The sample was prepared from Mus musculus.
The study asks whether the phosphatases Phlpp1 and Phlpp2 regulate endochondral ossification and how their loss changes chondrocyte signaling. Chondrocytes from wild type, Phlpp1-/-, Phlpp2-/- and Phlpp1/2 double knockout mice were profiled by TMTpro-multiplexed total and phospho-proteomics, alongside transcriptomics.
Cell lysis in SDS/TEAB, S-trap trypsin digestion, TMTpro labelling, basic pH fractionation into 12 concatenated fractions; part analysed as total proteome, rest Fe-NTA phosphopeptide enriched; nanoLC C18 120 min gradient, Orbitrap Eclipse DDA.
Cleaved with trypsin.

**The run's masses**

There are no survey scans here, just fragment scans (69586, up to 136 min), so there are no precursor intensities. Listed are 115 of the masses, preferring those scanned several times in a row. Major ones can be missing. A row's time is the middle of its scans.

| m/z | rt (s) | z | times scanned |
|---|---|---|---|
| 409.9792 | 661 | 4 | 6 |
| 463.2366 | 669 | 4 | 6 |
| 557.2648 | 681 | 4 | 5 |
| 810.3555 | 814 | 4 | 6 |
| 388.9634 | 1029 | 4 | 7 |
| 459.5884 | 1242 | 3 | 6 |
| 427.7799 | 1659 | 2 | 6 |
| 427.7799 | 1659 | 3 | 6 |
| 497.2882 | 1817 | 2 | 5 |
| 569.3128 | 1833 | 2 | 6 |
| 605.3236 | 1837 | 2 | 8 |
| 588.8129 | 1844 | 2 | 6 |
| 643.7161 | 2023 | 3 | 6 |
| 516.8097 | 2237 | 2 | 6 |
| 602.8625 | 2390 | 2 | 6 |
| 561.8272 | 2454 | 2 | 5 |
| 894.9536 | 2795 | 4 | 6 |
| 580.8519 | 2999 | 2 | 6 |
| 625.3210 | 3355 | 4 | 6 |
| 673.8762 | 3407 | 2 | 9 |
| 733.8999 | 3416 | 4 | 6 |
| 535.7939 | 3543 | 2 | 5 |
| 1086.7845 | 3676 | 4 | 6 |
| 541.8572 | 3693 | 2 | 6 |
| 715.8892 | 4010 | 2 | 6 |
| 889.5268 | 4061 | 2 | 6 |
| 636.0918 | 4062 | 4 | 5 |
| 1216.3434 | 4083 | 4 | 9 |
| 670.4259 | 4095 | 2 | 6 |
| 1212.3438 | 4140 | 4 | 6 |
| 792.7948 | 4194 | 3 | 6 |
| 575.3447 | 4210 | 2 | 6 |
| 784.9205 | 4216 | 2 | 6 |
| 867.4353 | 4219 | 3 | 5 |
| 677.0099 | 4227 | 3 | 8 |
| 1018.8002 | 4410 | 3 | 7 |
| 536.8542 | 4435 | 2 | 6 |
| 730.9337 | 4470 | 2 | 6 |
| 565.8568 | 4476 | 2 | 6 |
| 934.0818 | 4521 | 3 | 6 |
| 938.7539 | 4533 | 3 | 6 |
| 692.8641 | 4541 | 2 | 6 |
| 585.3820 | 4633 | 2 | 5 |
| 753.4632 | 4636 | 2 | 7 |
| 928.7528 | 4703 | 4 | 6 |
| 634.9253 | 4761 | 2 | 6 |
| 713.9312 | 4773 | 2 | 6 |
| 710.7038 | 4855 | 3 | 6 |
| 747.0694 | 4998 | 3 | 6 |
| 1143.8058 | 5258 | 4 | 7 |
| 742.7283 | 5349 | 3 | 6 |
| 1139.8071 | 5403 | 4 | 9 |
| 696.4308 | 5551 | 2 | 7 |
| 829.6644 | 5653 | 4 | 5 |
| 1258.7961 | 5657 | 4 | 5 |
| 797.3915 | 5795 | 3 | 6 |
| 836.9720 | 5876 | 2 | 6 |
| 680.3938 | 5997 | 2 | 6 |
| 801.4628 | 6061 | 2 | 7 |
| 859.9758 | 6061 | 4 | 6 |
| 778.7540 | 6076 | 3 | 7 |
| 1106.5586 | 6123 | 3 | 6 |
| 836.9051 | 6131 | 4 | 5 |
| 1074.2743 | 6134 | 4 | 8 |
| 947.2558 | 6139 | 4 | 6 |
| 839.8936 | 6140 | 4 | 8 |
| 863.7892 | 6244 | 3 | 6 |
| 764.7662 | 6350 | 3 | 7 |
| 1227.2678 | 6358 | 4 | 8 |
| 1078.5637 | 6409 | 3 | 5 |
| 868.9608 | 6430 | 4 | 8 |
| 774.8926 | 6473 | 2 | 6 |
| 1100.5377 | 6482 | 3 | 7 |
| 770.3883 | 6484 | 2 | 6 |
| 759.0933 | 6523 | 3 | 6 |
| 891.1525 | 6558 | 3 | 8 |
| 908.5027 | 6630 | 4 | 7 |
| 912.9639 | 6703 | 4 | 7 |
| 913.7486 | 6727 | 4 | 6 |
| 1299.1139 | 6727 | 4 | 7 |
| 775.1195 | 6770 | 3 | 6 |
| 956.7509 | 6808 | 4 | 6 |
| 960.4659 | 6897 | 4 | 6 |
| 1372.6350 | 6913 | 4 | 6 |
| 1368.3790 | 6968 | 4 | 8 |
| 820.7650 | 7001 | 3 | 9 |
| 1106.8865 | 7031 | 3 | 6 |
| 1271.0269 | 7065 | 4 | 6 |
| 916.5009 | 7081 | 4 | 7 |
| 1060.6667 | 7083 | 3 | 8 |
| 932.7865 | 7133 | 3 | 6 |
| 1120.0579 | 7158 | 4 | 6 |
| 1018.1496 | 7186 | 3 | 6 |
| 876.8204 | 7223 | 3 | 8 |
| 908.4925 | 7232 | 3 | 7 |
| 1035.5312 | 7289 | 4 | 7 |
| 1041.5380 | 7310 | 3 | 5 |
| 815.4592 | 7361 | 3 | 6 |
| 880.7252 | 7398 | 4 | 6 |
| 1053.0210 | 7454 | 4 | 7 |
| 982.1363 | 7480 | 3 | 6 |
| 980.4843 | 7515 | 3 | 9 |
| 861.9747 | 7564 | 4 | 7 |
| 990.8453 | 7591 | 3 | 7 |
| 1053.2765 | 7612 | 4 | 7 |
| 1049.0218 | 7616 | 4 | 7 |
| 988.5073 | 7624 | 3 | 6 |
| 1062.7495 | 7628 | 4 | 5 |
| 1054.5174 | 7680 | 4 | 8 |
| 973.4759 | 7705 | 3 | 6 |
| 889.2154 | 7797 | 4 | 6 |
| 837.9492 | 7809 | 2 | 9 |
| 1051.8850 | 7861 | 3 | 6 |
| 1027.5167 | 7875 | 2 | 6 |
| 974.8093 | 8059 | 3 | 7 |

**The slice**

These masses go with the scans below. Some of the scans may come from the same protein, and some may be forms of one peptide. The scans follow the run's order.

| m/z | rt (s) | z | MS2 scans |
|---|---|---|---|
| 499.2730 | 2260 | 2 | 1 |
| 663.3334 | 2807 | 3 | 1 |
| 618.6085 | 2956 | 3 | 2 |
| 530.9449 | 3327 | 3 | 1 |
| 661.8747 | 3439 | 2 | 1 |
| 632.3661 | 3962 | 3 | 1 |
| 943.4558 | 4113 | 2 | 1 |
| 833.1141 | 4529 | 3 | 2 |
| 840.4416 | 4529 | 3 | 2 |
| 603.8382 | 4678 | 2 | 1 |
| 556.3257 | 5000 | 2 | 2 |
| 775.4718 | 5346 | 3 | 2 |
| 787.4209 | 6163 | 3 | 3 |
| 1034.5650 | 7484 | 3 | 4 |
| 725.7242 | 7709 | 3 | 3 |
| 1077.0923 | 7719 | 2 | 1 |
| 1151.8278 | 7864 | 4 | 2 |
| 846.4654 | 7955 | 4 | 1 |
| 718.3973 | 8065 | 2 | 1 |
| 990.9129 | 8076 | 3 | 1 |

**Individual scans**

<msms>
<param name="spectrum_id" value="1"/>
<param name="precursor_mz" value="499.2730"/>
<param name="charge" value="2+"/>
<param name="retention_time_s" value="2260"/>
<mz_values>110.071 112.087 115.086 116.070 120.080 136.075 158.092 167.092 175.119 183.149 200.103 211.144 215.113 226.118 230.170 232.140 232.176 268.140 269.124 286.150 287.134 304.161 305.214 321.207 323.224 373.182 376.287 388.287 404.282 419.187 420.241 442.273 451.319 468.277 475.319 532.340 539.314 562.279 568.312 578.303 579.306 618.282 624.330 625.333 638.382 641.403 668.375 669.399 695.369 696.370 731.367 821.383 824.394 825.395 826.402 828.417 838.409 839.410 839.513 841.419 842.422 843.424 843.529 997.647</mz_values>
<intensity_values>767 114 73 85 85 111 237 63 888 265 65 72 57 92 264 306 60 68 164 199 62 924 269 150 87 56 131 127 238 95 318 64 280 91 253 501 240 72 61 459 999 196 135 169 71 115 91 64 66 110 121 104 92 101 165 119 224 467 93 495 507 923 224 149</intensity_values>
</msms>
Top hit: [TMTpro]-DGFAAGR 0.65; else other 0.35
Protein: Tripartite motif-containing protein 14 (Trim14, Q8BVW3), if the peptide is right
Fragment assignments: 175.119 is y1; 232.140 is y2; 578.303 is y6; 420.241 is b1; 624.330 is b3; 695.369 is b4; 158.092 is y1-NH3; 215.113 is y2-NH3; 286.150 is y3-NH3; 112.087 is imm R-NH3; 120.080 is imm F; 305.214 is tag ion

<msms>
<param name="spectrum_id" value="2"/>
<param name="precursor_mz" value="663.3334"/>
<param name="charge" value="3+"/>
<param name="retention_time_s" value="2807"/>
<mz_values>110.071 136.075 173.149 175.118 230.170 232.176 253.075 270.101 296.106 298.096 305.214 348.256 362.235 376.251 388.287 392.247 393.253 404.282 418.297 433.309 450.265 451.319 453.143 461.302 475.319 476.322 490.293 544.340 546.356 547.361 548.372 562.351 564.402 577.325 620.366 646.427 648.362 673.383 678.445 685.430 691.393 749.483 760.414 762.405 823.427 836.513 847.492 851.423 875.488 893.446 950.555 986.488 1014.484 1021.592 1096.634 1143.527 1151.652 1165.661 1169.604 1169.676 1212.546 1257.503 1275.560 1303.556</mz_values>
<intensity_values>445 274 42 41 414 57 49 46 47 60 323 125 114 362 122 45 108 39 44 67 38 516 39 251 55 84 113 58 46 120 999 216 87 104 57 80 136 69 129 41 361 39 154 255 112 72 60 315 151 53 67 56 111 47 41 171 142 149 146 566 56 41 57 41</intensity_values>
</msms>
Top hit: [TMTpro]-GVTEC[Carbamidomethyl]YEC[Carbamidomethyl]HPK[TMTpro] 0.99
Protein: SUMO-activating enzyme subunit 2 (Uba2, Q9Z1F9)
Fragment assignments: 451.319 is y1; 548.372 is y2; 685.430 is y3; 362.235 is b1; 461.302 is b2; 562.351 is b3; 691.393 is b4; 851.423 is b5; 1014.484 is b6; 1143.527 is b7; 1303.556 is b8; 544.340 is b3-H2O; 673.383 is b4-H2O; 433.309 is a2; 823.427 is a5; 986.488 is a6; 1275.560 is a8; 270.101 is internal C[Carbamidomethyl]H-CO; 298.096 is internal C[Carbamidomethyl]H; 453.143 is internal EC[Carbamidomethyl]Y; 110.071 is imm H; 136.075 is imm Y; 305.214 is tag ion

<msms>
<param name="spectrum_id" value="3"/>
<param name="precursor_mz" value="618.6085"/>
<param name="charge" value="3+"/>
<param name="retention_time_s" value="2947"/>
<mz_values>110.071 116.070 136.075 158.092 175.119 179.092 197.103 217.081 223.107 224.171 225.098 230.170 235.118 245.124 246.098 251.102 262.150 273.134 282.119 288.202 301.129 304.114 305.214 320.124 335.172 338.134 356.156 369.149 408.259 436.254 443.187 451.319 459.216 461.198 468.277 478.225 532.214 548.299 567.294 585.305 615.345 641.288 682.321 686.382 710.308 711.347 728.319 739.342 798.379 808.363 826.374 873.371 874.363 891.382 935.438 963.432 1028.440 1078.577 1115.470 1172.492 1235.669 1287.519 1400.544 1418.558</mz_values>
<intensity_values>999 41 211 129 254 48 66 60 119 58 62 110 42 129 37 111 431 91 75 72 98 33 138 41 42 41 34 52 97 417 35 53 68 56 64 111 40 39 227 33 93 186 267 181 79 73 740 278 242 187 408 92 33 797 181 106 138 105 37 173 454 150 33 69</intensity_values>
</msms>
Top hit: [TMTpro]-MMN[Deamidated]GSHYSYSESR 0.99
Protein: Parkinson disease protein 7 homolog (Park7, Q99LX0)
Fragment assignments: 175.119 is y1; 262.150 is y2; 478.225 is y4; 641.288 is y5; 728.319 is y6; 891.382 is y7; 1028.440 is y8; 1115.470 is y9; 1172.492 is y10; 1287.519 is y11; 1418.558 is y12; 436.254 is b1; 567.294 is b2; 682.321 is b3; 739.342 is b4; 826.374 is b5; 963.432 is b6; 158.092 is y1-NH3; 245.124 is y2-NH3; 461.198 is y4-NH3; 710.308 is y6-H2O; 873.371 is y7-H2O; 874.363 is y7-NH3; 1400.544 is y12-H2O; 808.363 is b5-H2O; 408.259 is a1; 711.347 is a4; 798.379 is a5; 935.438 is a6; 197.103 is internal SH-CO; 217.081 is internal SE; 223.107 is internal YS-CO; 225.098 is internal SH; 251.102 is internal YS; 273.134 is internal HY-CO; 282.119 is internal GSH; 301.129 is internal HY; 304.114 is internal SES; 320.124 is internal SYS-H2O; 338.134 is internal SYS; 110.071 is imm H; 136.075 is imm Y; 305.214 is tag ion

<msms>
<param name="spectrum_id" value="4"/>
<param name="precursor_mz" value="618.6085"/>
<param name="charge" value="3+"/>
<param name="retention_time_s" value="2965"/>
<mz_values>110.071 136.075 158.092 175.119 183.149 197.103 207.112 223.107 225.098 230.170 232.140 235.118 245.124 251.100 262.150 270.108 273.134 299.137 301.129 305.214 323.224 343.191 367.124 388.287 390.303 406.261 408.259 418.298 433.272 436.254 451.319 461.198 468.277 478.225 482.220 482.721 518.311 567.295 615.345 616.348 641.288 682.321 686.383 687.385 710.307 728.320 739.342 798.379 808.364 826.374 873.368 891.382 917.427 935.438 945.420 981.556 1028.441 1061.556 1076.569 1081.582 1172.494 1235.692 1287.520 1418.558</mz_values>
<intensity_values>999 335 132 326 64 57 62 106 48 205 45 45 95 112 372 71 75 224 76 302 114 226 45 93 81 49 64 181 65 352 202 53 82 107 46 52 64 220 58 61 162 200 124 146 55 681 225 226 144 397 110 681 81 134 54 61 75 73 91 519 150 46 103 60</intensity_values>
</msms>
The same precursor as scan 3 and at about the same time. The peaks in common include that scan's y4, y5, y6, y7, y8, y10, y11 and y12.
Top hit: [TMTpro]-MMN[Deamidated]GSHYSYSESR 0.99
Protein: Parkinson disease protein 7 homolog (Park7, Q99LX0)
Fragment assignments: 175.119 is y1; 262.150 is y2; 478.225 is y4; 641.288 is y5; 728.320 is y6; 891.382 is y7; 1028.441 is y8; 1172.494 is y10; 1287.520 is y11; 1418.558 is y12; 436.254 is b1; 567.295 is b2; 682.321 is b3; 739.342 is b4; 826.374 is b5; 482.220 is b6++; 158.092 is y1-NH3; 245.124 is y2-NH3; 461.198 is y4-NH3; 710.307 is y6-H2O; 873.368 is y7-H2O; 808.364 is b5-H2O; 945.420 is b6-H2O; 408.259 is a1; 798.379 is a5; 197.103 is internal SH-CO; 223.107 is internal YS-CO; 225.098 is internal SH; 251.100 is internal YS; 273.134 is internal HY-CO; 301.129 is internal HY; 110.071 is imm H; 136.075 is imm Y; 305.214 is tag ion; 482.721 is b6++ 13C

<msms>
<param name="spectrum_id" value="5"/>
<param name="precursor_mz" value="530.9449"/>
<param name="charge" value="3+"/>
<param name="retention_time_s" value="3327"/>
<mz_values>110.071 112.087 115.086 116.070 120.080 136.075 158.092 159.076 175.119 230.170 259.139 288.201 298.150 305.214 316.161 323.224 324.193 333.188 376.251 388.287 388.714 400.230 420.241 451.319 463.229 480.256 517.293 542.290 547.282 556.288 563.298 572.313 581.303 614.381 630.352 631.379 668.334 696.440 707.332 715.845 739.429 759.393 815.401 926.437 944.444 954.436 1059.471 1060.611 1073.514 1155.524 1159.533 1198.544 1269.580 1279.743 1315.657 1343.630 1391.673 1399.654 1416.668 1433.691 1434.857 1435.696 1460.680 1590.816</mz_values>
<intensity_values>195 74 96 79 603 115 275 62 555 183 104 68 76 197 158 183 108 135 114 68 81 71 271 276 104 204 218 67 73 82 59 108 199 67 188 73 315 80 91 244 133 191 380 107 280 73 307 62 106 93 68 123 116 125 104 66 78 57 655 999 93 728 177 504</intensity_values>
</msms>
Top hit: [TMTpro]-ARDEFSTFGTR 0.99
Protein: Calcium homeostasis endoplasmic reticulum protein (Cherp, Q8CGZ0)
Fragment assignments: 175.119 is y1; 333.188 is y3; 480.256 is y4; 581.303 is y5; 668.334 is y6; 815.401 is y7; 944.444 is y8; 1059.471 is y9; 376.251 is b1; 324.193 is b3++; 388.714 is b4++; 556.288 is b7++; 1315.657 is b9; 158.092 is y1-NH3; 259.139 is y2-NH3; 316.161 is y3-NH3; 463.229 is y4-NH3; 563.298 is y5-H2O; 926.437 is y8-H2O; 1198.544 is y10-NH3; 630.352 is b3-NH3; 759.393 is b4-NH3; 547.282 is b7-H2O++; 1590.816 is parent; 159.076 is internal GT; 112.087 is imm R-NH3; 120.080 is imm F; 305.214 is tag ion

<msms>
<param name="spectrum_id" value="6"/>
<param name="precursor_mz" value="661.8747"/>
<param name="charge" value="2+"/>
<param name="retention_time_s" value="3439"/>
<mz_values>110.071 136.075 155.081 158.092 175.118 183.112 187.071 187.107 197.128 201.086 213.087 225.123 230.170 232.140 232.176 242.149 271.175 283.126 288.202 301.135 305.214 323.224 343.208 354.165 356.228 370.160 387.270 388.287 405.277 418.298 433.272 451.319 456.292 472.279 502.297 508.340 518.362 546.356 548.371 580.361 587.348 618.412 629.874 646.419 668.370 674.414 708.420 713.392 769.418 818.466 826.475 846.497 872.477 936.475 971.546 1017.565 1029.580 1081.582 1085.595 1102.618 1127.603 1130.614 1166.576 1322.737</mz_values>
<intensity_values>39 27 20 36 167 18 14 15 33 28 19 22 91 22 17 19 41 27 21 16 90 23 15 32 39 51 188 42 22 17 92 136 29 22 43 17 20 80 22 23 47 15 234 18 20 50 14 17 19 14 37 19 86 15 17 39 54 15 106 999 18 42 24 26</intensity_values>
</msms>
Top hit: [TMTpro]-QLQM[Oxidation]DVIR 0.99
Protein: Twinfilin-1 (Twf1, Q91YR1)
Fragment assignments: 175.118 is y1; 288.202 is y2; 387.270 is y3; 502.297 is y4; 433.272 is b1; 546.356 is b2; 674.414 is b3; 936.475 is b5; 158.092 is y1-NH3; 271.175 is y2-NH3; 713.392 is y6-CH4SO; 826.475 is y7-CH4SO; 872.477 is b5-CH4SO; 971.546 is b6-CH4SO; 1130.614 is b7-H2O; 405.277 is a1; 518.362 is a2; 646.419 is a3; 629.874 is parent-CH4SO++; 1322.737 is parent; 305.214 is tag ion

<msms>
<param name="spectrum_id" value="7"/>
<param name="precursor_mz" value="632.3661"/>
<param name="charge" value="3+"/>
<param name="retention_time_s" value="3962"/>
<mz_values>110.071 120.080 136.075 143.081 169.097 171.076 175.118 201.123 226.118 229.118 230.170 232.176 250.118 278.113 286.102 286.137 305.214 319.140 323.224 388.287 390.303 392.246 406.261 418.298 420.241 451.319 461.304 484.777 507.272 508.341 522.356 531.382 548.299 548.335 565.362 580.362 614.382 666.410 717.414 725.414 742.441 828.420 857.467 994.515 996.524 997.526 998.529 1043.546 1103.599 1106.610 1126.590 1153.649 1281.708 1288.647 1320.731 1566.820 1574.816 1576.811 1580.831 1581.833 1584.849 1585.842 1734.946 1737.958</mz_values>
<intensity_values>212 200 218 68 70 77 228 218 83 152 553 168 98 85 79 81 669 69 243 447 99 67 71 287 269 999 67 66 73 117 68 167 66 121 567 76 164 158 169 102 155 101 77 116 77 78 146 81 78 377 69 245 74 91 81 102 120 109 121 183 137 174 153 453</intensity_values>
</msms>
Top hit: [TMTpro]-DK[TMTpro]WDQYK[TMTpro] 0.99
Protein: Calcium homeostasis endoplasmic reticulum protein (Cherp, Q8CGZ0)
Fragment assignments: 451.319 is y1; 614.382 is y2; 742.441 is y3; 857.467 is y4; 1043.546 is y5; 420.241 is b1; 1153.649 is b4; 1281.708 is b5; 725.414 is y3-NH3; 392.246 is a1; 136.075 is imm Y; 305.214 is tag ion

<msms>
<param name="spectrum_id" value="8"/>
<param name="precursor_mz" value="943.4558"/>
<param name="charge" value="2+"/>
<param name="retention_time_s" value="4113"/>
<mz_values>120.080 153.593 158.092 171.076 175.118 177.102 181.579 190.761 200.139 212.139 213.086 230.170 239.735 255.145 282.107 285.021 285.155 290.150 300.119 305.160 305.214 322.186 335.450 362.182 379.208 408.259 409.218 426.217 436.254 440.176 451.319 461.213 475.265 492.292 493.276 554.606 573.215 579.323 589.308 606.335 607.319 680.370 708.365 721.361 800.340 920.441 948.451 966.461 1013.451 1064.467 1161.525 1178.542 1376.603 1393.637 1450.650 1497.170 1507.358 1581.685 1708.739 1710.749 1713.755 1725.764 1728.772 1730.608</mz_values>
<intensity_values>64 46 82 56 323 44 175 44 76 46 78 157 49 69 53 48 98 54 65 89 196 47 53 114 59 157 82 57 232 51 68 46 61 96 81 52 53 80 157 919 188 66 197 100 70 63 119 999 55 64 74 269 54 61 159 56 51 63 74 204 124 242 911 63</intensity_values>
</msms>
Top hit: [TMTpro]-MGNTPDSASDNLGFR 0.99
Protein: Inactive C-alpha-formylglycine-generating enzyme 2 (Sumf2, Q8BPG6)
Fragment assignments: 175.118 is y1; 322.186 is y2; 379.208 is y3; 492.292 is y4; 606.335 is y5; 721.361 is y6; 966.461 is y9; 1178.542 is y11; 1393.637 is y13; 1450.650 is y14; 436.254 is b1; 493.276 is b2; 607.319 is b3; 708.365 is b4; 920.441 is b6; 158.092 is y1-NH3; 305.160 is y2-NH3; 362.182 is y3-NH3; 948.451 is y9-H2O; 1064.467 is y10-NH3; 1161.525 is y11-NH3; 475.265 is b2-H2O; 589.308 is b3-H2O; 1376.603 is b11-H2O; 408.259 is a1; 579.323 is a3; 680.370 is a4; 213.086 is internal PD; 282.107 is internal PDS-H2O; 285.155 is internal NLG; 300.119 is internal PDS; 573.215 is internal PDSASD; 120.080 is imm F; 305.214 is tag ion

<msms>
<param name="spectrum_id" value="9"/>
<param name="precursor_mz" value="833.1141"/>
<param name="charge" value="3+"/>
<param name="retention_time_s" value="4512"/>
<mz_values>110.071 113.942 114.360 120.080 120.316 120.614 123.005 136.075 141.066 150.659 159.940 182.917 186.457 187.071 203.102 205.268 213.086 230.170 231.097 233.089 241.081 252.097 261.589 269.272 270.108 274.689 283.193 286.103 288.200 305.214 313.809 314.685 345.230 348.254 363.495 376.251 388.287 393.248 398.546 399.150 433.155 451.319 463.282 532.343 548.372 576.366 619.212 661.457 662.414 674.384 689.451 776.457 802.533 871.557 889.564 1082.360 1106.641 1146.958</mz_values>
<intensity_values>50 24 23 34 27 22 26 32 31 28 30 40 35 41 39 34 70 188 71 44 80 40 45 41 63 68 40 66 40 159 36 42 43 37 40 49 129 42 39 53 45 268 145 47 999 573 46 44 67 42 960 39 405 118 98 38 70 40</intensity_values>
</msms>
Top hit: [TMTpro]-GTILISSEEGETEANNPK[TMTpro] 0.99
Protein: SUMO-activating enzyme subunit 2 (Uba2, Q9Z1F9)
Fragment assignments: 451.319 is y1; 548.372 is y2; 274.689 is y2++; 662.414 is y3; 776.457 is y4; 463.282 is b2; 576.366 is b3; 689.451 is b4; 802.533 is b5; 889.564 is b6; 871.557 is b6-H2O; 661.457 is a4; 187.071 is internal EG; 203.102 is internal ET-CO; 213.086 is internal ET-H2O; 231.097 is internal ET; 433.155 is internal SSEE; 305.214 is tag ion

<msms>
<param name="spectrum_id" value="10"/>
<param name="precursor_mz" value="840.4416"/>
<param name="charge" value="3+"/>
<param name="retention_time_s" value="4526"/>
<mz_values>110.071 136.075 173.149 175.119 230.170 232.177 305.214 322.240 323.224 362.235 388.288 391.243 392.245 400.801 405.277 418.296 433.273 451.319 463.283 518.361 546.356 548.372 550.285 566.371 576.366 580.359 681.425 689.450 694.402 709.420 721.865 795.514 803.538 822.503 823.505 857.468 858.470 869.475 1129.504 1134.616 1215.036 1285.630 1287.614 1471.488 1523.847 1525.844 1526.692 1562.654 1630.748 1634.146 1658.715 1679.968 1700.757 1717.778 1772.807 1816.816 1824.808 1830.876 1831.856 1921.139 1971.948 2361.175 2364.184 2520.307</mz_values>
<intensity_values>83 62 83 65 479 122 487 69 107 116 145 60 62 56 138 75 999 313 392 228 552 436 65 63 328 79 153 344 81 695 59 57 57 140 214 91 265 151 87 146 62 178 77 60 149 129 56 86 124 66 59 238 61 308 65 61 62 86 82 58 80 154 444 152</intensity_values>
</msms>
Relative to scan 9, this peptide measures about 21.98 Da heavier. The peaks in common include that scan's b2, b3, b4, y1 and y2.
Top hit: [TMTpro]-GTILISSEEGETEANNPK[TMTpro] plus a sodium ion in place of a proton (+21.982 Da), site not determined 0.90
Protein: SUMO-activating enzyme subunit 2 (Uba2, Q9Z1F9)
Fragment assignments: 451.319 is y1; 548.372 is y2; 550.285 is y7++; 1285.630 is y9; 1630.748 is y12; 1717.778 is y13; 1830.876 is y14; 362.235 is b1; 463.283 is b2; 576.366 is b3; 689.450 is b4; 1971.948 is b16; 1526.692 is y11-NH3; 1700.757 is y13-NH3; 305.214 is tag ion

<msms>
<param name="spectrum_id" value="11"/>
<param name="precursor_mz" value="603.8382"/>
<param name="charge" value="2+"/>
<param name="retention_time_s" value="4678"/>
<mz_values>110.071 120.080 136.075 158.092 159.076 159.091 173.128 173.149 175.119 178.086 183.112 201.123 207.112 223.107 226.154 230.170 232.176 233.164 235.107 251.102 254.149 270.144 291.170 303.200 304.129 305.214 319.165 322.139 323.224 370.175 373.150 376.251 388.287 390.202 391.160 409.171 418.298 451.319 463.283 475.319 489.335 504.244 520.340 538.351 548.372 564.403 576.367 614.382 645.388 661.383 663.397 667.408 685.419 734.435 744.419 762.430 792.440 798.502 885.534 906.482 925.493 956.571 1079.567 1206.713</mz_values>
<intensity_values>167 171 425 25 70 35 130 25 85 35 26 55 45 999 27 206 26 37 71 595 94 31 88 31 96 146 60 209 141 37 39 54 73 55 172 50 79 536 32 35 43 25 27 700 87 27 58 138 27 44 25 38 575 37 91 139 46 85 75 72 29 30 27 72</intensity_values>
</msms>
Top hit: SYASLFSK[TMTpro] 0.99
Protein: SUMO-activating enzyme subunit 2 (Uba2, Q9Z1F9)
Fragment assignments: 451.319 is y1; 538.351 is y2; 685.419 is y3; 798.502 is y4; 885.534 is y5; 956.571 is y6; 251.102 is b2; 322.139 is b3; 409.171 is b4; 520.340 is y2-H2O; 667.408 is y3-H2O; 304.129 is b3-H2O; 391.160 is b4-H2O; 504.244 is b5-H2O; 223.107 is a2; 159.076 is internal AS; 173.128 is internal SL-CO; 183.112 is internal SL-H2O; 201.123 is internal SL; 207.112 is internal YA-CO; 235.107 is internal YA; 120.080 is imm F; 136.075 is imm Y; 305.214 is tag ion

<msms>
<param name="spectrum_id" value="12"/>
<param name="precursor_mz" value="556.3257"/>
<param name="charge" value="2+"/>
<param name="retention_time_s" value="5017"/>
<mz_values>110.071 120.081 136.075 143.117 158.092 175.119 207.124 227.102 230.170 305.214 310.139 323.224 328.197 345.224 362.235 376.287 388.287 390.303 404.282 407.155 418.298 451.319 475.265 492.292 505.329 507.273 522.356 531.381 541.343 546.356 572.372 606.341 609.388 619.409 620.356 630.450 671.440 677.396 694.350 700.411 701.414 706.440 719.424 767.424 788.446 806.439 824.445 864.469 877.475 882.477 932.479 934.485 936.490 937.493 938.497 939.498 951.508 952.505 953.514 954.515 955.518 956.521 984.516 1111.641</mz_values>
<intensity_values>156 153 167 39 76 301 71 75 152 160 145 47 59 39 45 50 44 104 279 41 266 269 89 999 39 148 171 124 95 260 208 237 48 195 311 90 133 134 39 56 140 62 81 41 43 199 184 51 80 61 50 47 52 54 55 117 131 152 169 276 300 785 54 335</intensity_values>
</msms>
Top hit: [TMTpro]-LSDFGIR 0.99
Protein: SUMO-activating enzyme subunit 2 (Uba2, Q9Z1F9)
Fragment assignments: 175.119 is y1; 345.224 is y3; 492.292 is y4; 694.350 is y6; 418.298 is b1; 505.329 is b2; 620.356 is b3; 767.424 is b4; 824.445 is b5; 158.092 is y1-NH3; 328.197 is y3-NH3; 475.265 is y4-NH3; 806.439 is b5-H2O; 390.303 is a1; 1111.641 is parent; 407.155 is internal SDFG; 120.081 is imm F; 305.214 is tag ion

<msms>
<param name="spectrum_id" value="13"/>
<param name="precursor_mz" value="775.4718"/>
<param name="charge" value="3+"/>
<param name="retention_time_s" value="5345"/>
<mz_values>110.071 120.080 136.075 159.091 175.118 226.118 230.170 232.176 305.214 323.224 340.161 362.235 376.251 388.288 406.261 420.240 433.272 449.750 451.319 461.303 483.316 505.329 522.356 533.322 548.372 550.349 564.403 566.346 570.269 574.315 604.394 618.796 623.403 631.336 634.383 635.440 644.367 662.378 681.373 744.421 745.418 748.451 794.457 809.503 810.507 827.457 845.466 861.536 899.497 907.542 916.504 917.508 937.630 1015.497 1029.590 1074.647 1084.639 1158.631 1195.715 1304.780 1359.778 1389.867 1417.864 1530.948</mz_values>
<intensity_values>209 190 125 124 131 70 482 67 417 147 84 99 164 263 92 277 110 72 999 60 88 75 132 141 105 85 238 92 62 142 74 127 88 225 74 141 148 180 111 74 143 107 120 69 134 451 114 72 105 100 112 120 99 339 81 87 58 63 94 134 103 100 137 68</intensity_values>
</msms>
Top hit: [TMTpro]-DLK[TMTpro]PQNLLIDDK[TMTpro] 0.99
Protein: Cyclin-dependent kinase 1 (Cdk1, P11440)
Fragment assignments: 451.319 is y1; 566.346 is y2; 681.373 is y3; 794.457 is y4; 907.542 is y5; 1359.778 is y9; 420.240 is b1; 533.322 is b2; 483.316 is b3++; 1304.780 is b6; 1417.864 is b7; 1530.948 is b8; 505.329 is a2; 937.630 is a3; 1389.867 is a7; 340.161 is internal PQN; 305.214 is tag ion
Looks chimeric with: [TMTpro]-GPDGLTALEATDNQAIK[TMTpro] (3+, m/z 774.76): 564.403 is y2; 574.315 is b3; 631.336 is b4; 635.440 is y3; 744.421 is b5; 845.466 is b6; 916.504 is b7; 1029.590 is b8; 1158.631 is b9

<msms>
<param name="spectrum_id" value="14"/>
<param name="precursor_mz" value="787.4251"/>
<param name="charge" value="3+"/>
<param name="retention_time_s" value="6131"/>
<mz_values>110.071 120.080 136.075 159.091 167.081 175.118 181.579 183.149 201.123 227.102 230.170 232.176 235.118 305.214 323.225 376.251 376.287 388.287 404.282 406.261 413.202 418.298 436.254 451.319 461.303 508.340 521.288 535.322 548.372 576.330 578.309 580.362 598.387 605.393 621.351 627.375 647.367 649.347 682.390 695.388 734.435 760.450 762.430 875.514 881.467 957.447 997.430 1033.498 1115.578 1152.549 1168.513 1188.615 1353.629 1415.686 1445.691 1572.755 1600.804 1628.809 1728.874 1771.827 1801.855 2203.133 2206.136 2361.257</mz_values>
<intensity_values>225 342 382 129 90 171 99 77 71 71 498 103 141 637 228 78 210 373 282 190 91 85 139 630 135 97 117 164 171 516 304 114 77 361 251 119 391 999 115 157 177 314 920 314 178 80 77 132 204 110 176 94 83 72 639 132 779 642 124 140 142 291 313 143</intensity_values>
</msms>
Top hit: [TMTpro]-VGDAIPSVEVFEGEPGK[TMTpro] and a sodium ion in place of a proton (+21.982 Da), position not fixed by the fragments 0.90
Protein: Peroxiredoxin-5, mitochondrial (Prdx5, P99029)
Fragment assignments: 451.319 is y1; 508.340 is y2; 605.393 is y3; 734.435 is y4; 1188.615 is y8; 1600.804 is y12; 404.282 is b1; 461.303 is b2; 576.330 is b3; 647.367 is b4; 760.450 is b5; 376.287 is a1; 413.202 is internal PSVE; 120.080 is imm F; 305.214 is tag ion

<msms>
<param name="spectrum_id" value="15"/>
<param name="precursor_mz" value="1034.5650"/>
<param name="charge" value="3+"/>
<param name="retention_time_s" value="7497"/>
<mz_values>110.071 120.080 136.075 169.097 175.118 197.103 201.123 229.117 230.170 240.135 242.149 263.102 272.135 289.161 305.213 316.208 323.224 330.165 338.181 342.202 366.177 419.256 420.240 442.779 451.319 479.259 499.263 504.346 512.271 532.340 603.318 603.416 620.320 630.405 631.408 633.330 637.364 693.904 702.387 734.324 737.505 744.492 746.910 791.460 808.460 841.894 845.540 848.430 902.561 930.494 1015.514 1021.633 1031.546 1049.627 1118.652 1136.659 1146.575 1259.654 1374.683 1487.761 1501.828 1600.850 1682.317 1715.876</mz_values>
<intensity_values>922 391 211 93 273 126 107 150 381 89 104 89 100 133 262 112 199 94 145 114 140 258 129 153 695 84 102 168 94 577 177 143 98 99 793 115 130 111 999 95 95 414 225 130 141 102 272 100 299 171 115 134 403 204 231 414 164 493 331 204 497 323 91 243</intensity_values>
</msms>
Top hit: [TMTpro]-NLVLTGFSHIDLIDLDTIDVSNLNR 0.99
Protein: SUMO-activating enzyme subunit 2 (Uba2, Q9Z1F9)
Fragment assignments: 175.118 is y1; 289.161 is y2; 603.318 is y5; 702.387 is y6; 930.494 is y8; 1031.546 is y9; 1146.575 is y10; 1259.654 is y11; 1374.683 is y12; 1487.761 is y13; 1600.850 is y14; 1715.876 is y15; 419.256 is b1; 532.340 is b2; 631.408 is b3; 744.492 is b4; 845.540 is b5; 902.561 is b6; 1049.627 is b7; 1136.659 is b8; 637.364 is b9++; 693.904 is b10++; 1501.828 is b11; 272.135 is y2-NH3; 499.263 is y4-NH3; 1118.652 is b8-H2O; 504.346 is a2; 603.416 is a3; 1021.633 is a7; 201.123 is internal ID-CO; 229.117 is internal ID; 330.165 is internal LDT; 338.181 is internal SHI; 342.202 is internal IDL; 366.177 is internal HID; 479.259 is internal HIDL; 110.071 is imm H; 120.080 is imm F; 305.213 is tag ion

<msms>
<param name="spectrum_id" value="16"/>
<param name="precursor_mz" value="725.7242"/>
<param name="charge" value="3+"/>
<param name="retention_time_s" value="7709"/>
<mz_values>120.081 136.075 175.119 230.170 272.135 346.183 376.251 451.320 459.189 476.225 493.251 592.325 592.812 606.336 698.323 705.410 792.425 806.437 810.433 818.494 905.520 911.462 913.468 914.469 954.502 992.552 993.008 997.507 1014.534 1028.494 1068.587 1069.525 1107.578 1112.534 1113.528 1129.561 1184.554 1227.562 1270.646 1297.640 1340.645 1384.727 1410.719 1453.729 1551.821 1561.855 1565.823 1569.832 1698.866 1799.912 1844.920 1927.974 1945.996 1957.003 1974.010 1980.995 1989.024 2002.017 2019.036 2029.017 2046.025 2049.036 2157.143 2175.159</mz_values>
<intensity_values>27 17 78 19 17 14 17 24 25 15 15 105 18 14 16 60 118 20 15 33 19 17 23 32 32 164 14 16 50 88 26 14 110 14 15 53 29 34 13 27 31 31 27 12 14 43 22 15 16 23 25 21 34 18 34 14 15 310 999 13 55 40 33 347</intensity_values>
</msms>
Top hit: [TMTpro]-ATDLLLDDSLVSLFGNR plus a sodium ion in place of a proton (+21.982 Da), site not determined 0.90
Protein: Peroxiredoxin-5, mitochondrial (Prdx5, P99029)
Fragment assignments: 175.119 is y1; 346.183 is y3; 493.251 is y4; 606.336 is y5; 905.520 is y8; 992.552 is y9; 1107.578 is y10; 1698.866 is y15; 1799.912 is y16; 376.251 is b1; 592.325 is b3; 705.410 is b4; 818.494 is b5; 1068.587 is b7; 1270.646 is b9; 1569.832 is b12; 272.135 is y2-NH3; 476.225 is y4-NH3; 1227.562 is y11-NH3; 1340.645 is y12-NH3; 1453.729 is y13-NH3; 1565.823 is y14-H2O; 1551.821 is b12-H2O; 2175.159 is parent; 120.081 is imm F

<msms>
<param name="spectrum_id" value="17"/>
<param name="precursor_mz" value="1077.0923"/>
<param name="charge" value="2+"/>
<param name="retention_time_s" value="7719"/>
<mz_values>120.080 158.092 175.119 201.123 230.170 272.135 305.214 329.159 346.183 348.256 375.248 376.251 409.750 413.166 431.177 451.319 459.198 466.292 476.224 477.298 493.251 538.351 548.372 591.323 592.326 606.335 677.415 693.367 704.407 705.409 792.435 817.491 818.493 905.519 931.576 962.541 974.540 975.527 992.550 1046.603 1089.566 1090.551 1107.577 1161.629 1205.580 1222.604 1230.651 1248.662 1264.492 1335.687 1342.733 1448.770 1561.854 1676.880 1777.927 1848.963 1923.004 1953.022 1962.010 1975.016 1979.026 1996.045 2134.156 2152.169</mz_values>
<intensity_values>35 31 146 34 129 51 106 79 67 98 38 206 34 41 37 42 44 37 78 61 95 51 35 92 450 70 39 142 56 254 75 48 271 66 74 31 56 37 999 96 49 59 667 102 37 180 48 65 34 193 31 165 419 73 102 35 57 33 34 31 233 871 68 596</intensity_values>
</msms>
Compared with scan 16, the neutral mass is about 21.98 Da lighter. The peaks in common include scan 16's b5, y1, y3, y4, y5, y8, y9 and y10. Moved by the same mass: scan 16's b7 to 1046.603, b9 to 1248.662, y15 to 1676.880, y16 to 1777.927.
Top hit: [TMTpro]-ATDLLLDDSLVSLFGNR 0.99
Protein: Peroxiredoxin-5, mitochondrial (Prdx5, P99029)
Fragment assignments: 175.119 is y1; 346.183 is y3; 493.251 is y4; 606.335 is y5; 693.367 is y6; 792.435 is y7; 905.519 is y8; 992.550 is y9; 1107.577 is y10; 1222.604 is y11; 1335.687 is y12; 1448.770 is y13; 1561.854 is y14; 1676.880 is y15; 1777.927 is y16; 376.251 is b1; 477.298 is b2; 592.326 is b3; 705.409 is b4; 818.493 is b5; 931.576 is b6; 1046.603 is b7; 1161.629 is b8; 1248.662 is b9; 158.092 is y1-NH3; 272.135 is y2-NH3; 329.159 is y3-NH3; 476.224 is y4-NH3; 974.540 is y9-H2O; 975.527 is y9-NH3; 1089.566 is y10-H2O; 1090.551 is y10-NH3; 1205.580 is y11-NH3; 1230.651 is b9-H2O; 348.256 is a1; 677.415 is a4; 201.123 is internal SL; 431.177 is internal LDDS; 120.080 is imm F; 305.214 is tag ion

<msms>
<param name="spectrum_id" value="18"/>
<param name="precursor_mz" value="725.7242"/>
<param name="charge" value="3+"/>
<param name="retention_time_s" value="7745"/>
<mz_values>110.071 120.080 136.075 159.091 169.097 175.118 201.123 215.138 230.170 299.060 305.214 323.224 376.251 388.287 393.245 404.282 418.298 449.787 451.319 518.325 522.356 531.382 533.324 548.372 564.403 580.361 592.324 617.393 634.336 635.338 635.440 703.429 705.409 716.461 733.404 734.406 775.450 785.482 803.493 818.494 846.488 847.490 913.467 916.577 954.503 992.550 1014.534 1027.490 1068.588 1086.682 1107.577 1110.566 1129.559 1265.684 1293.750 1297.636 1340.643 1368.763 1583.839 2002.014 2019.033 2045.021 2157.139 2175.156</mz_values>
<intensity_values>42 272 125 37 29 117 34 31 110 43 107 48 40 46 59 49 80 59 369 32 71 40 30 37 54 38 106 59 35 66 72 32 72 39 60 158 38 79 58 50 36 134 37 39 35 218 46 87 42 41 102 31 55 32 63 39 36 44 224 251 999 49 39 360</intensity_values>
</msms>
Top hit: [TMTpro]-ATDLLLDDSLVSLFGNR, carrying a sodium ion in place of a proton (+21.982 Da) at an undetermined site 0.40; else other 0.60
Protein: Peroxiredoxin-5, mitochondrial (Prdx5, P99029), if the peptide is right
Fragment assignments: 175.118 is y1; 992.550 is y9; 1107.577 is y10; 1583.839 is y14; 376.251 is b1; 592.324 is b3; 705.409 is b4; 818.494 is b5; 1068.588 is b7; 1340.643 is y12-NH3; 2175.156 is parent; 120.080 is imm F; 305.214 is tag ion

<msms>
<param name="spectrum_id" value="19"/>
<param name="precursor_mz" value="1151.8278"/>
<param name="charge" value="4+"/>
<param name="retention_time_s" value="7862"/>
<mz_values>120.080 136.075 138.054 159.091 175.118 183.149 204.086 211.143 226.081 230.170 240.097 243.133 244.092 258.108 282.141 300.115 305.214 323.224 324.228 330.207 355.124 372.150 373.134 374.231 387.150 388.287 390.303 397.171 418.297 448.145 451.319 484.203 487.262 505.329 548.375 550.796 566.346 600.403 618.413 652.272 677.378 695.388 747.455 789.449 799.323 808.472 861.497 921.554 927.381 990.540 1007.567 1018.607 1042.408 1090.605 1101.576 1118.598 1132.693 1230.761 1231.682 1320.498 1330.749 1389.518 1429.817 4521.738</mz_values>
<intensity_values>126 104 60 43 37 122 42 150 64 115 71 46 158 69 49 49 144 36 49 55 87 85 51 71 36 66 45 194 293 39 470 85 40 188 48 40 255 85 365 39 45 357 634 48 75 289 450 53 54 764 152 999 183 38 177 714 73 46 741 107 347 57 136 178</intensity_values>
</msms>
Top hit: [TMTpro]-ISIENEQLVVGSC[Carbamidomethyl]SPPSDSWEQDYDSFVLPLLEDK[TMTpro] 0.99
Protein: Twinfilin-1 (Twf1, Q91YR1)
Fragment assignments: 451.319 is y1; 566.346 is y2; 695.388 is y3; 808.472 is y4; 921.554 is y5; 1018.607 is y6; 1230.761 is y8; 418.297 is b1; 505.329 is b2; 618.413 is b3; 747.455 is b4; 861.497 is b5; 990.540 is b6; 1118.598 is b7; 1231.682 is b8; 1330.749 is b9; 1429.817 is b10; 677.378 is y3-H2O; 600.403 is b3-H2O; 1101.576 is b7-NH3; 390.303 is a1; 1090.605 is a7; 183.149 is internal LP-CO; 211.143 is internal LP; 226.081 is internal EN-H2O; 240.097 is internal EQ-H2O; 243.133 is internal IE; 244.092 is internal EN; 258.108 is internal EQ; 324.228 is internal LPL; 355.124 is internal ENE-H2O; 372.150 is internal NEQ; 373.134 is internal ENE; 387.150 is internal PSDS; 397.171 is internal PPSD; 484.203 is internal PPSDS; 120.080 is imm F; 136.075 is imm Y; 159.091 is imm W; 305.214 is tag ion

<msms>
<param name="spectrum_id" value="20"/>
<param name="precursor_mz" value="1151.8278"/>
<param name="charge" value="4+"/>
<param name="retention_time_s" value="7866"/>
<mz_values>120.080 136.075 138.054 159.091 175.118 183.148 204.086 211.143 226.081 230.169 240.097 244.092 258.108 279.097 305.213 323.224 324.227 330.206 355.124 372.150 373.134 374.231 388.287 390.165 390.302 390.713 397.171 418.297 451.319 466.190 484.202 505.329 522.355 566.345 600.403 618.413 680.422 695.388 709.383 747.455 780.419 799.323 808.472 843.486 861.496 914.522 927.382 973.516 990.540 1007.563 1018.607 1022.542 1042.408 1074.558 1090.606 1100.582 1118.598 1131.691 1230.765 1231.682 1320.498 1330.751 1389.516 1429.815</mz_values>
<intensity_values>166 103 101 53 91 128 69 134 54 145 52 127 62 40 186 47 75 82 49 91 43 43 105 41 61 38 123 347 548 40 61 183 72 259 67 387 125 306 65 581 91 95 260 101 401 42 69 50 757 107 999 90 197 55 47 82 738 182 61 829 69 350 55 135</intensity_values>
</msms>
The same precursor as scan 19 and at about the same time. Recurring here: that scan's b9, b10, y1, y2, y3, y4, y6 and y8.
Top hit: [TMTpro]-ISIENEQLVVGSC[Carbamidomethyl]SPPSDSWEQDYDSFVLPLLEDK[TMTpro] 0.99
Protein: Twinfilin-1 (Twf1, Q91YR1)
Fragment assignments: 451.319 is y1; 566.345 is y2; 695.388 is y3; 808.472 is y4; 1018.607 is y6; 1131.691 is y7; 1230.765 is y8; 418.297 is b1; 505.329 is b2; 618.413 is b3; 747.455 is b4; 861.496 is b5; 990.540 is b6; 1118.598 is b7; 1231.682 is b8; 1330.751 is b9; 1429.815 is b10; 600.403 is b3-H2O; 843.486 is b5-H2O; 973.516 is b6-NH3; 1100.582 is b7-H2O; 390.302 is a1; 1090.606 is a7; 183.148 is internal LP-CO; 211.143 is internal LP; 226.081 is internal EN-H2O; 240.097 is internal EQ-H2O; 244.092 is internal EN; 258.108 is internal EQ; 279.097 is internal DY; 324.227 is internal LPL; 355.124 is internal ENE-H2O; 372.150 is internal NEQ; 373.134 is internal ENE; 397.171 is internal PPSD; 484.202 is internal PPSDS; 120.080 is imm F; 136.075 is imm Y; 159.091 is imm W; 305.213 is tag ion
Looks chimeric with: [TMTpro]-AFADALEVIPMALSENSGM[Oxidation]NPIQTMTEVR (3+, m/z 1152.58): 175.118 is y1; 709.383 is b4; 780.419 is b5; 1022.542 is b7; 1074.558 is y9

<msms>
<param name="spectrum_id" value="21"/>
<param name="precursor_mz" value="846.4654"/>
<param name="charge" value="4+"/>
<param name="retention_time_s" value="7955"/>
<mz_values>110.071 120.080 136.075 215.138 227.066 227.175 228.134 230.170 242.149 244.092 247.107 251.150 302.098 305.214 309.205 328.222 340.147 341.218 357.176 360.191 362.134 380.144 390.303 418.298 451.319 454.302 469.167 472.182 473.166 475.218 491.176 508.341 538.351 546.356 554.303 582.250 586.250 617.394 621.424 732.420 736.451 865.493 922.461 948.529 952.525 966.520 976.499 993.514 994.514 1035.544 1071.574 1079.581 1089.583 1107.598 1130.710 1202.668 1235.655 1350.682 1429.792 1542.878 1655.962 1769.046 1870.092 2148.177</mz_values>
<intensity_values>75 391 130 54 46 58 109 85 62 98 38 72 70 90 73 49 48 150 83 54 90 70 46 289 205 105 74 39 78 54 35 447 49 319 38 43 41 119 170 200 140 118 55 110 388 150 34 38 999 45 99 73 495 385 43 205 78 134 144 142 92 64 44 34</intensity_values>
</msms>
Top hit: [TMTpro]-LQADDFLQDYTLLINILHSEDLGK[TMTpro] 0.99
Protein: SUMO-activating enzyme subunit 2 (Uba2, Q9Z1F9)
Fragment assignments: 451.319 is y1; 508.341 is y2; 621.424 is y3; 736.451 is y4; 865.493 is y5; 952.525 is y6; 1089.583 is y7; 1202.668 is y8; 1429.792 is y10; 1542.878 is y11; 1655.962 is y12; 1769.046 is y13; 1870.092 is y14; 2148.177 is y16; 418.298 is b1; 546.356 is b2; 617.394 is b3; 732.420 is b4; 994.514 is b6; 1107.598 is b7; 1235.655 is b8; 1350.682 is b9; 1071.574 is y7-H2O; 976.499 is b6-H2O; 390.303 is a1; 966.520 is a6; 215.138 is internal TL; 227.175 is internal LL; 228.134 is internal IN; 242.149 is internal LQ; 244.092 is internal QD; 251.150 is internal LH; 302.098 is internal ADD; 328.222 is internal TLL; 341.218 is internal LIN; 357.176 is internal LQD; 362.134 is internal DYT-H2O; 380.144 is internal DYT; 454.302 is internal LLIN; 469.167 is internal HSED; 110.071 is imm H; 120.080 is imm F; 136.075 is imm Y; 305.214 is tag ion

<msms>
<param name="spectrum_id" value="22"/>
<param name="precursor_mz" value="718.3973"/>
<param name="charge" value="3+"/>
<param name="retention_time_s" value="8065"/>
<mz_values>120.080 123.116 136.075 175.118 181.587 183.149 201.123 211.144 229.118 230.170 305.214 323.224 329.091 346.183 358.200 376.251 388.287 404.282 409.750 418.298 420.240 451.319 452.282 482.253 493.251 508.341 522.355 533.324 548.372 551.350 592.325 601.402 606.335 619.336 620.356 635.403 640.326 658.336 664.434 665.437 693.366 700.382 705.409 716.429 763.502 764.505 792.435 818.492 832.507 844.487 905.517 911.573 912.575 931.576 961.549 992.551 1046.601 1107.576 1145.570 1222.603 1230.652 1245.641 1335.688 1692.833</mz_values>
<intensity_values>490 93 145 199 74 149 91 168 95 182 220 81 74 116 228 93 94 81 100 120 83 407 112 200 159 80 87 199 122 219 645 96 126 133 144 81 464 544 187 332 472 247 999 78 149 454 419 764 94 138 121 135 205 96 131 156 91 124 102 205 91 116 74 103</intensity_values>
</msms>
The same neutral mass as scan 17, in a different charge state, but 6 min later. Shared peaks include that scan's y5, y6, y7, y8, y9, y10, y11 and y12.
Top hit: [TMTpro]-ATDLLLDDSLVSLFGNR 0.99
Protein: Peroxiredoxin-5, mitochondrial (Prdx5, P99029)
Fragment assignments: 175.118 is y1; 346.183 is y3; 493.251 is y4; 606.335 is y5; 693.366 is y6; 792.435 is y7; 905.517 is y8; 992.551 is y9; 1107.576 is y10; 1222.603 is y11; 1335.688 is y12; 376.251 is b1; 592.325 is b3; 705.409 is b4; 818.492 is b5; 931.576 is b6; 1046.601 is b7; 1230.652 is b9-H2O; 201.123 is internal SL; 229.118 is internal DL; 120.080 is imm F; 305.214 is tag ion

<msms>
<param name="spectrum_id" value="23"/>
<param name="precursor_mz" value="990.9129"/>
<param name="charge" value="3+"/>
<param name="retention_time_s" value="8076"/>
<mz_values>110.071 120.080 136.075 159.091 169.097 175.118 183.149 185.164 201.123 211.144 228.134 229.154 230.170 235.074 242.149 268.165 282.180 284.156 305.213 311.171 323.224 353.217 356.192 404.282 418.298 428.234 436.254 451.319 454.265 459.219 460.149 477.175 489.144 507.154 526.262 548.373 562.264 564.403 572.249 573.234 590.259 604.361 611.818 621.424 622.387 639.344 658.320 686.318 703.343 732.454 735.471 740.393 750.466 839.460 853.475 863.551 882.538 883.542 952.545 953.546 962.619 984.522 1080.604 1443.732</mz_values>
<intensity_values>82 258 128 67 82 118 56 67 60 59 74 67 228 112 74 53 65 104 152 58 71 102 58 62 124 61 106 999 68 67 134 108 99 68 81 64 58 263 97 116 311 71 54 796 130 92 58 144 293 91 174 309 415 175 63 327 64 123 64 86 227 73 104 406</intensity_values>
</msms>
Top hit: SM[Oxidation]AGNIIPAIATTNAVIAGLIVLEGLK[TMTpro] 0.90
Protein: SUMO-activating enzyme subunit 2 (Uba2, Q9Z1F9)
Fragment assignments: 451.319 is y1; 564.403 is y2; 621.424 is y3; 750.466 is y4; 863.551 is y5; 962.619 is y6; 235.074 is b2; 477.175 is b5; 590.259 is b6; 703.343 is b7; 984.522 is b10; 732.454 is y4-H2O; 460.149 is b5-NH3; 526.262 is b6-CH4SO; 572.249 is b6-H2O; 573.234 is b6-NH3; 639.344 is b7-CH4SO; 686.318 is b7-NH3; 562.264 is a6; 169.097 is internal PA; 183.149 is internal IP-CO; 211.144 is internal IP; 228.134 is internal NI; 242.149 is internal IAG; 282.180 is internal IPA; 353.217 is internal PAIA; 356.192 is internal AGNI; 454.265 is internal PAIAT; 305.213 is tag ion

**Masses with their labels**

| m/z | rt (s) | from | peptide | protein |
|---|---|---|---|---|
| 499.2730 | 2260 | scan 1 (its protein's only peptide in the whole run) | [TMTpro]-DGFAAGR (uncertain) | Trim14, if the peptide is right (rests on one peptide) |
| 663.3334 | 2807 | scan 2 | [TMTpro]-GVTEC[Carbamidomethyl]YEC[Carbamidomethyl]HPK[TMTpro] | Uba2 |
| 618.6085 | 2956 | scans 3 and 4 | [TMTpro]-MMN[Deamidated]GSHYSYSESR | Park7 |
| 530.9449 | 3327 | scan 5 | [TMTpro]-ARDEFSTFGTR | Cherp |
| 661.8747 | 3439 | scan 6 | [TMTpro]-QLQM[Oxidation]DVIR | Twf1 |
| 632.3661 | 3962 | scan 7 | [TMTpro]-DK[TMTpro]WDQYK[TMTpro] | Cherp |
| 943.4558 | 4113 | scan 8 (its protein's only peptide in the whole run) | [TMTpro]-MGNTPDSASDNLGFR | Sumf2 (rests on one peptide) |
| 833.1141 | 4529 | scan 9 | [TMTpro]-GTILISSEEGETEANNPK[TMTpro] | Uba2 |
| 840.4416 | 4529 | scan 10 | [TMTpro]-GTILISSEEGETEANNPK[TMTpro] plus a sodium ion in place of a proton (+21.982 Da), site not determined | Uba2 |
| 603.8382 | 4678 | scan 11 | SYASLFSK[TMTpro] | Uba2 |
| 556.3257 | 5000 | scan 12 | [TMTpro]-LSDFGIR | Uba2 |
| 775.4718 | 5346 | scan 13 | [TMTpro]-DLK[TMTpro]PQNLLIDDK[TMTpro] | Cdk1 |
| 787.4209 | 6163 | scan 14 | [TMTpro]-VGDAIPSVEVFEGEPGK[TMTpro], carrying a sodium ion in place of a proton (+21.982 Da) at an undetermined site | Prdx5 |
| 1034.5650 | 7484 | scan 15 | [TMTpro]-NLVLTGFSHIDLIDLDTIDVSNLNR | Uba2 |
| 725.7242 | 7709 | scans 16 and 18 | [TMTpro]-ATDLLLDDSLVSLFGNR, carrying a sodium ion in place of a proton (+21.982 Da) at an undetermined site | Prdx5 |
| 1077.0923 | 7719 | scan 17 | [TMTpro]-ATDLLLDDSLVSLFGNR | Prdx5 |
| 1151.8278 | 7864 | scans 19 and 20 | [TMTpro]-ISIENEQLVVGSC[Carbamidomethyl]SPPSDSWEQDYDSFVLPLLEDK[TMTpro] | Twf1 |
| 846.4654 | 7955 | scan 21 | [TMTpro]-LQADDFLQDYTLLINILHSEDLGK[TMTpro] | Uba2 |
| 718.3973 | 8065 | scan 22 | [TMTpro]-ATDLLLDDSLVSLFGNR | Prdx5 |
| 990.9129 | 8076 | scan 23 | SM[Oxidation]AGNIIPAIATTNAVIAGLIVLEGLK[TMTpro] | Uba2 |

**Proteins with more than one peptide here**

- Scans 2, 9, 10, 11, 12, 15, 21 and 23: 7 peptides of SUMO-activating enzyme subunit 2 (Uba2, Q9Z1F9). These scans cover residues 35-59, 154-164, 315-322, 376-402, 485-502, 504-510 and 515-538 of its 638 residues.
- Scans 5 and 7: 2 peptides of Calcium homeostasis endoplasmic reticulum protein (Cherp, Q8CGZ0). These scans cover residues 887-893 and 920-930 of its 936 residues.
- Scans 6, 19 and 20: 2 peptides of Twinfilin-1 (Twf1, Q91YR1). These scans cover residues 30-64 and 286-293 of its 350 residues.
- Scans 14, 16, 17 and 22: 2 peptides of Peroxiredoxin-5, mitochondrial (Prdx5, P99029). These scans cover residues 54-70 and 156-172 of its 210 residues. Scan 18 may belong here too.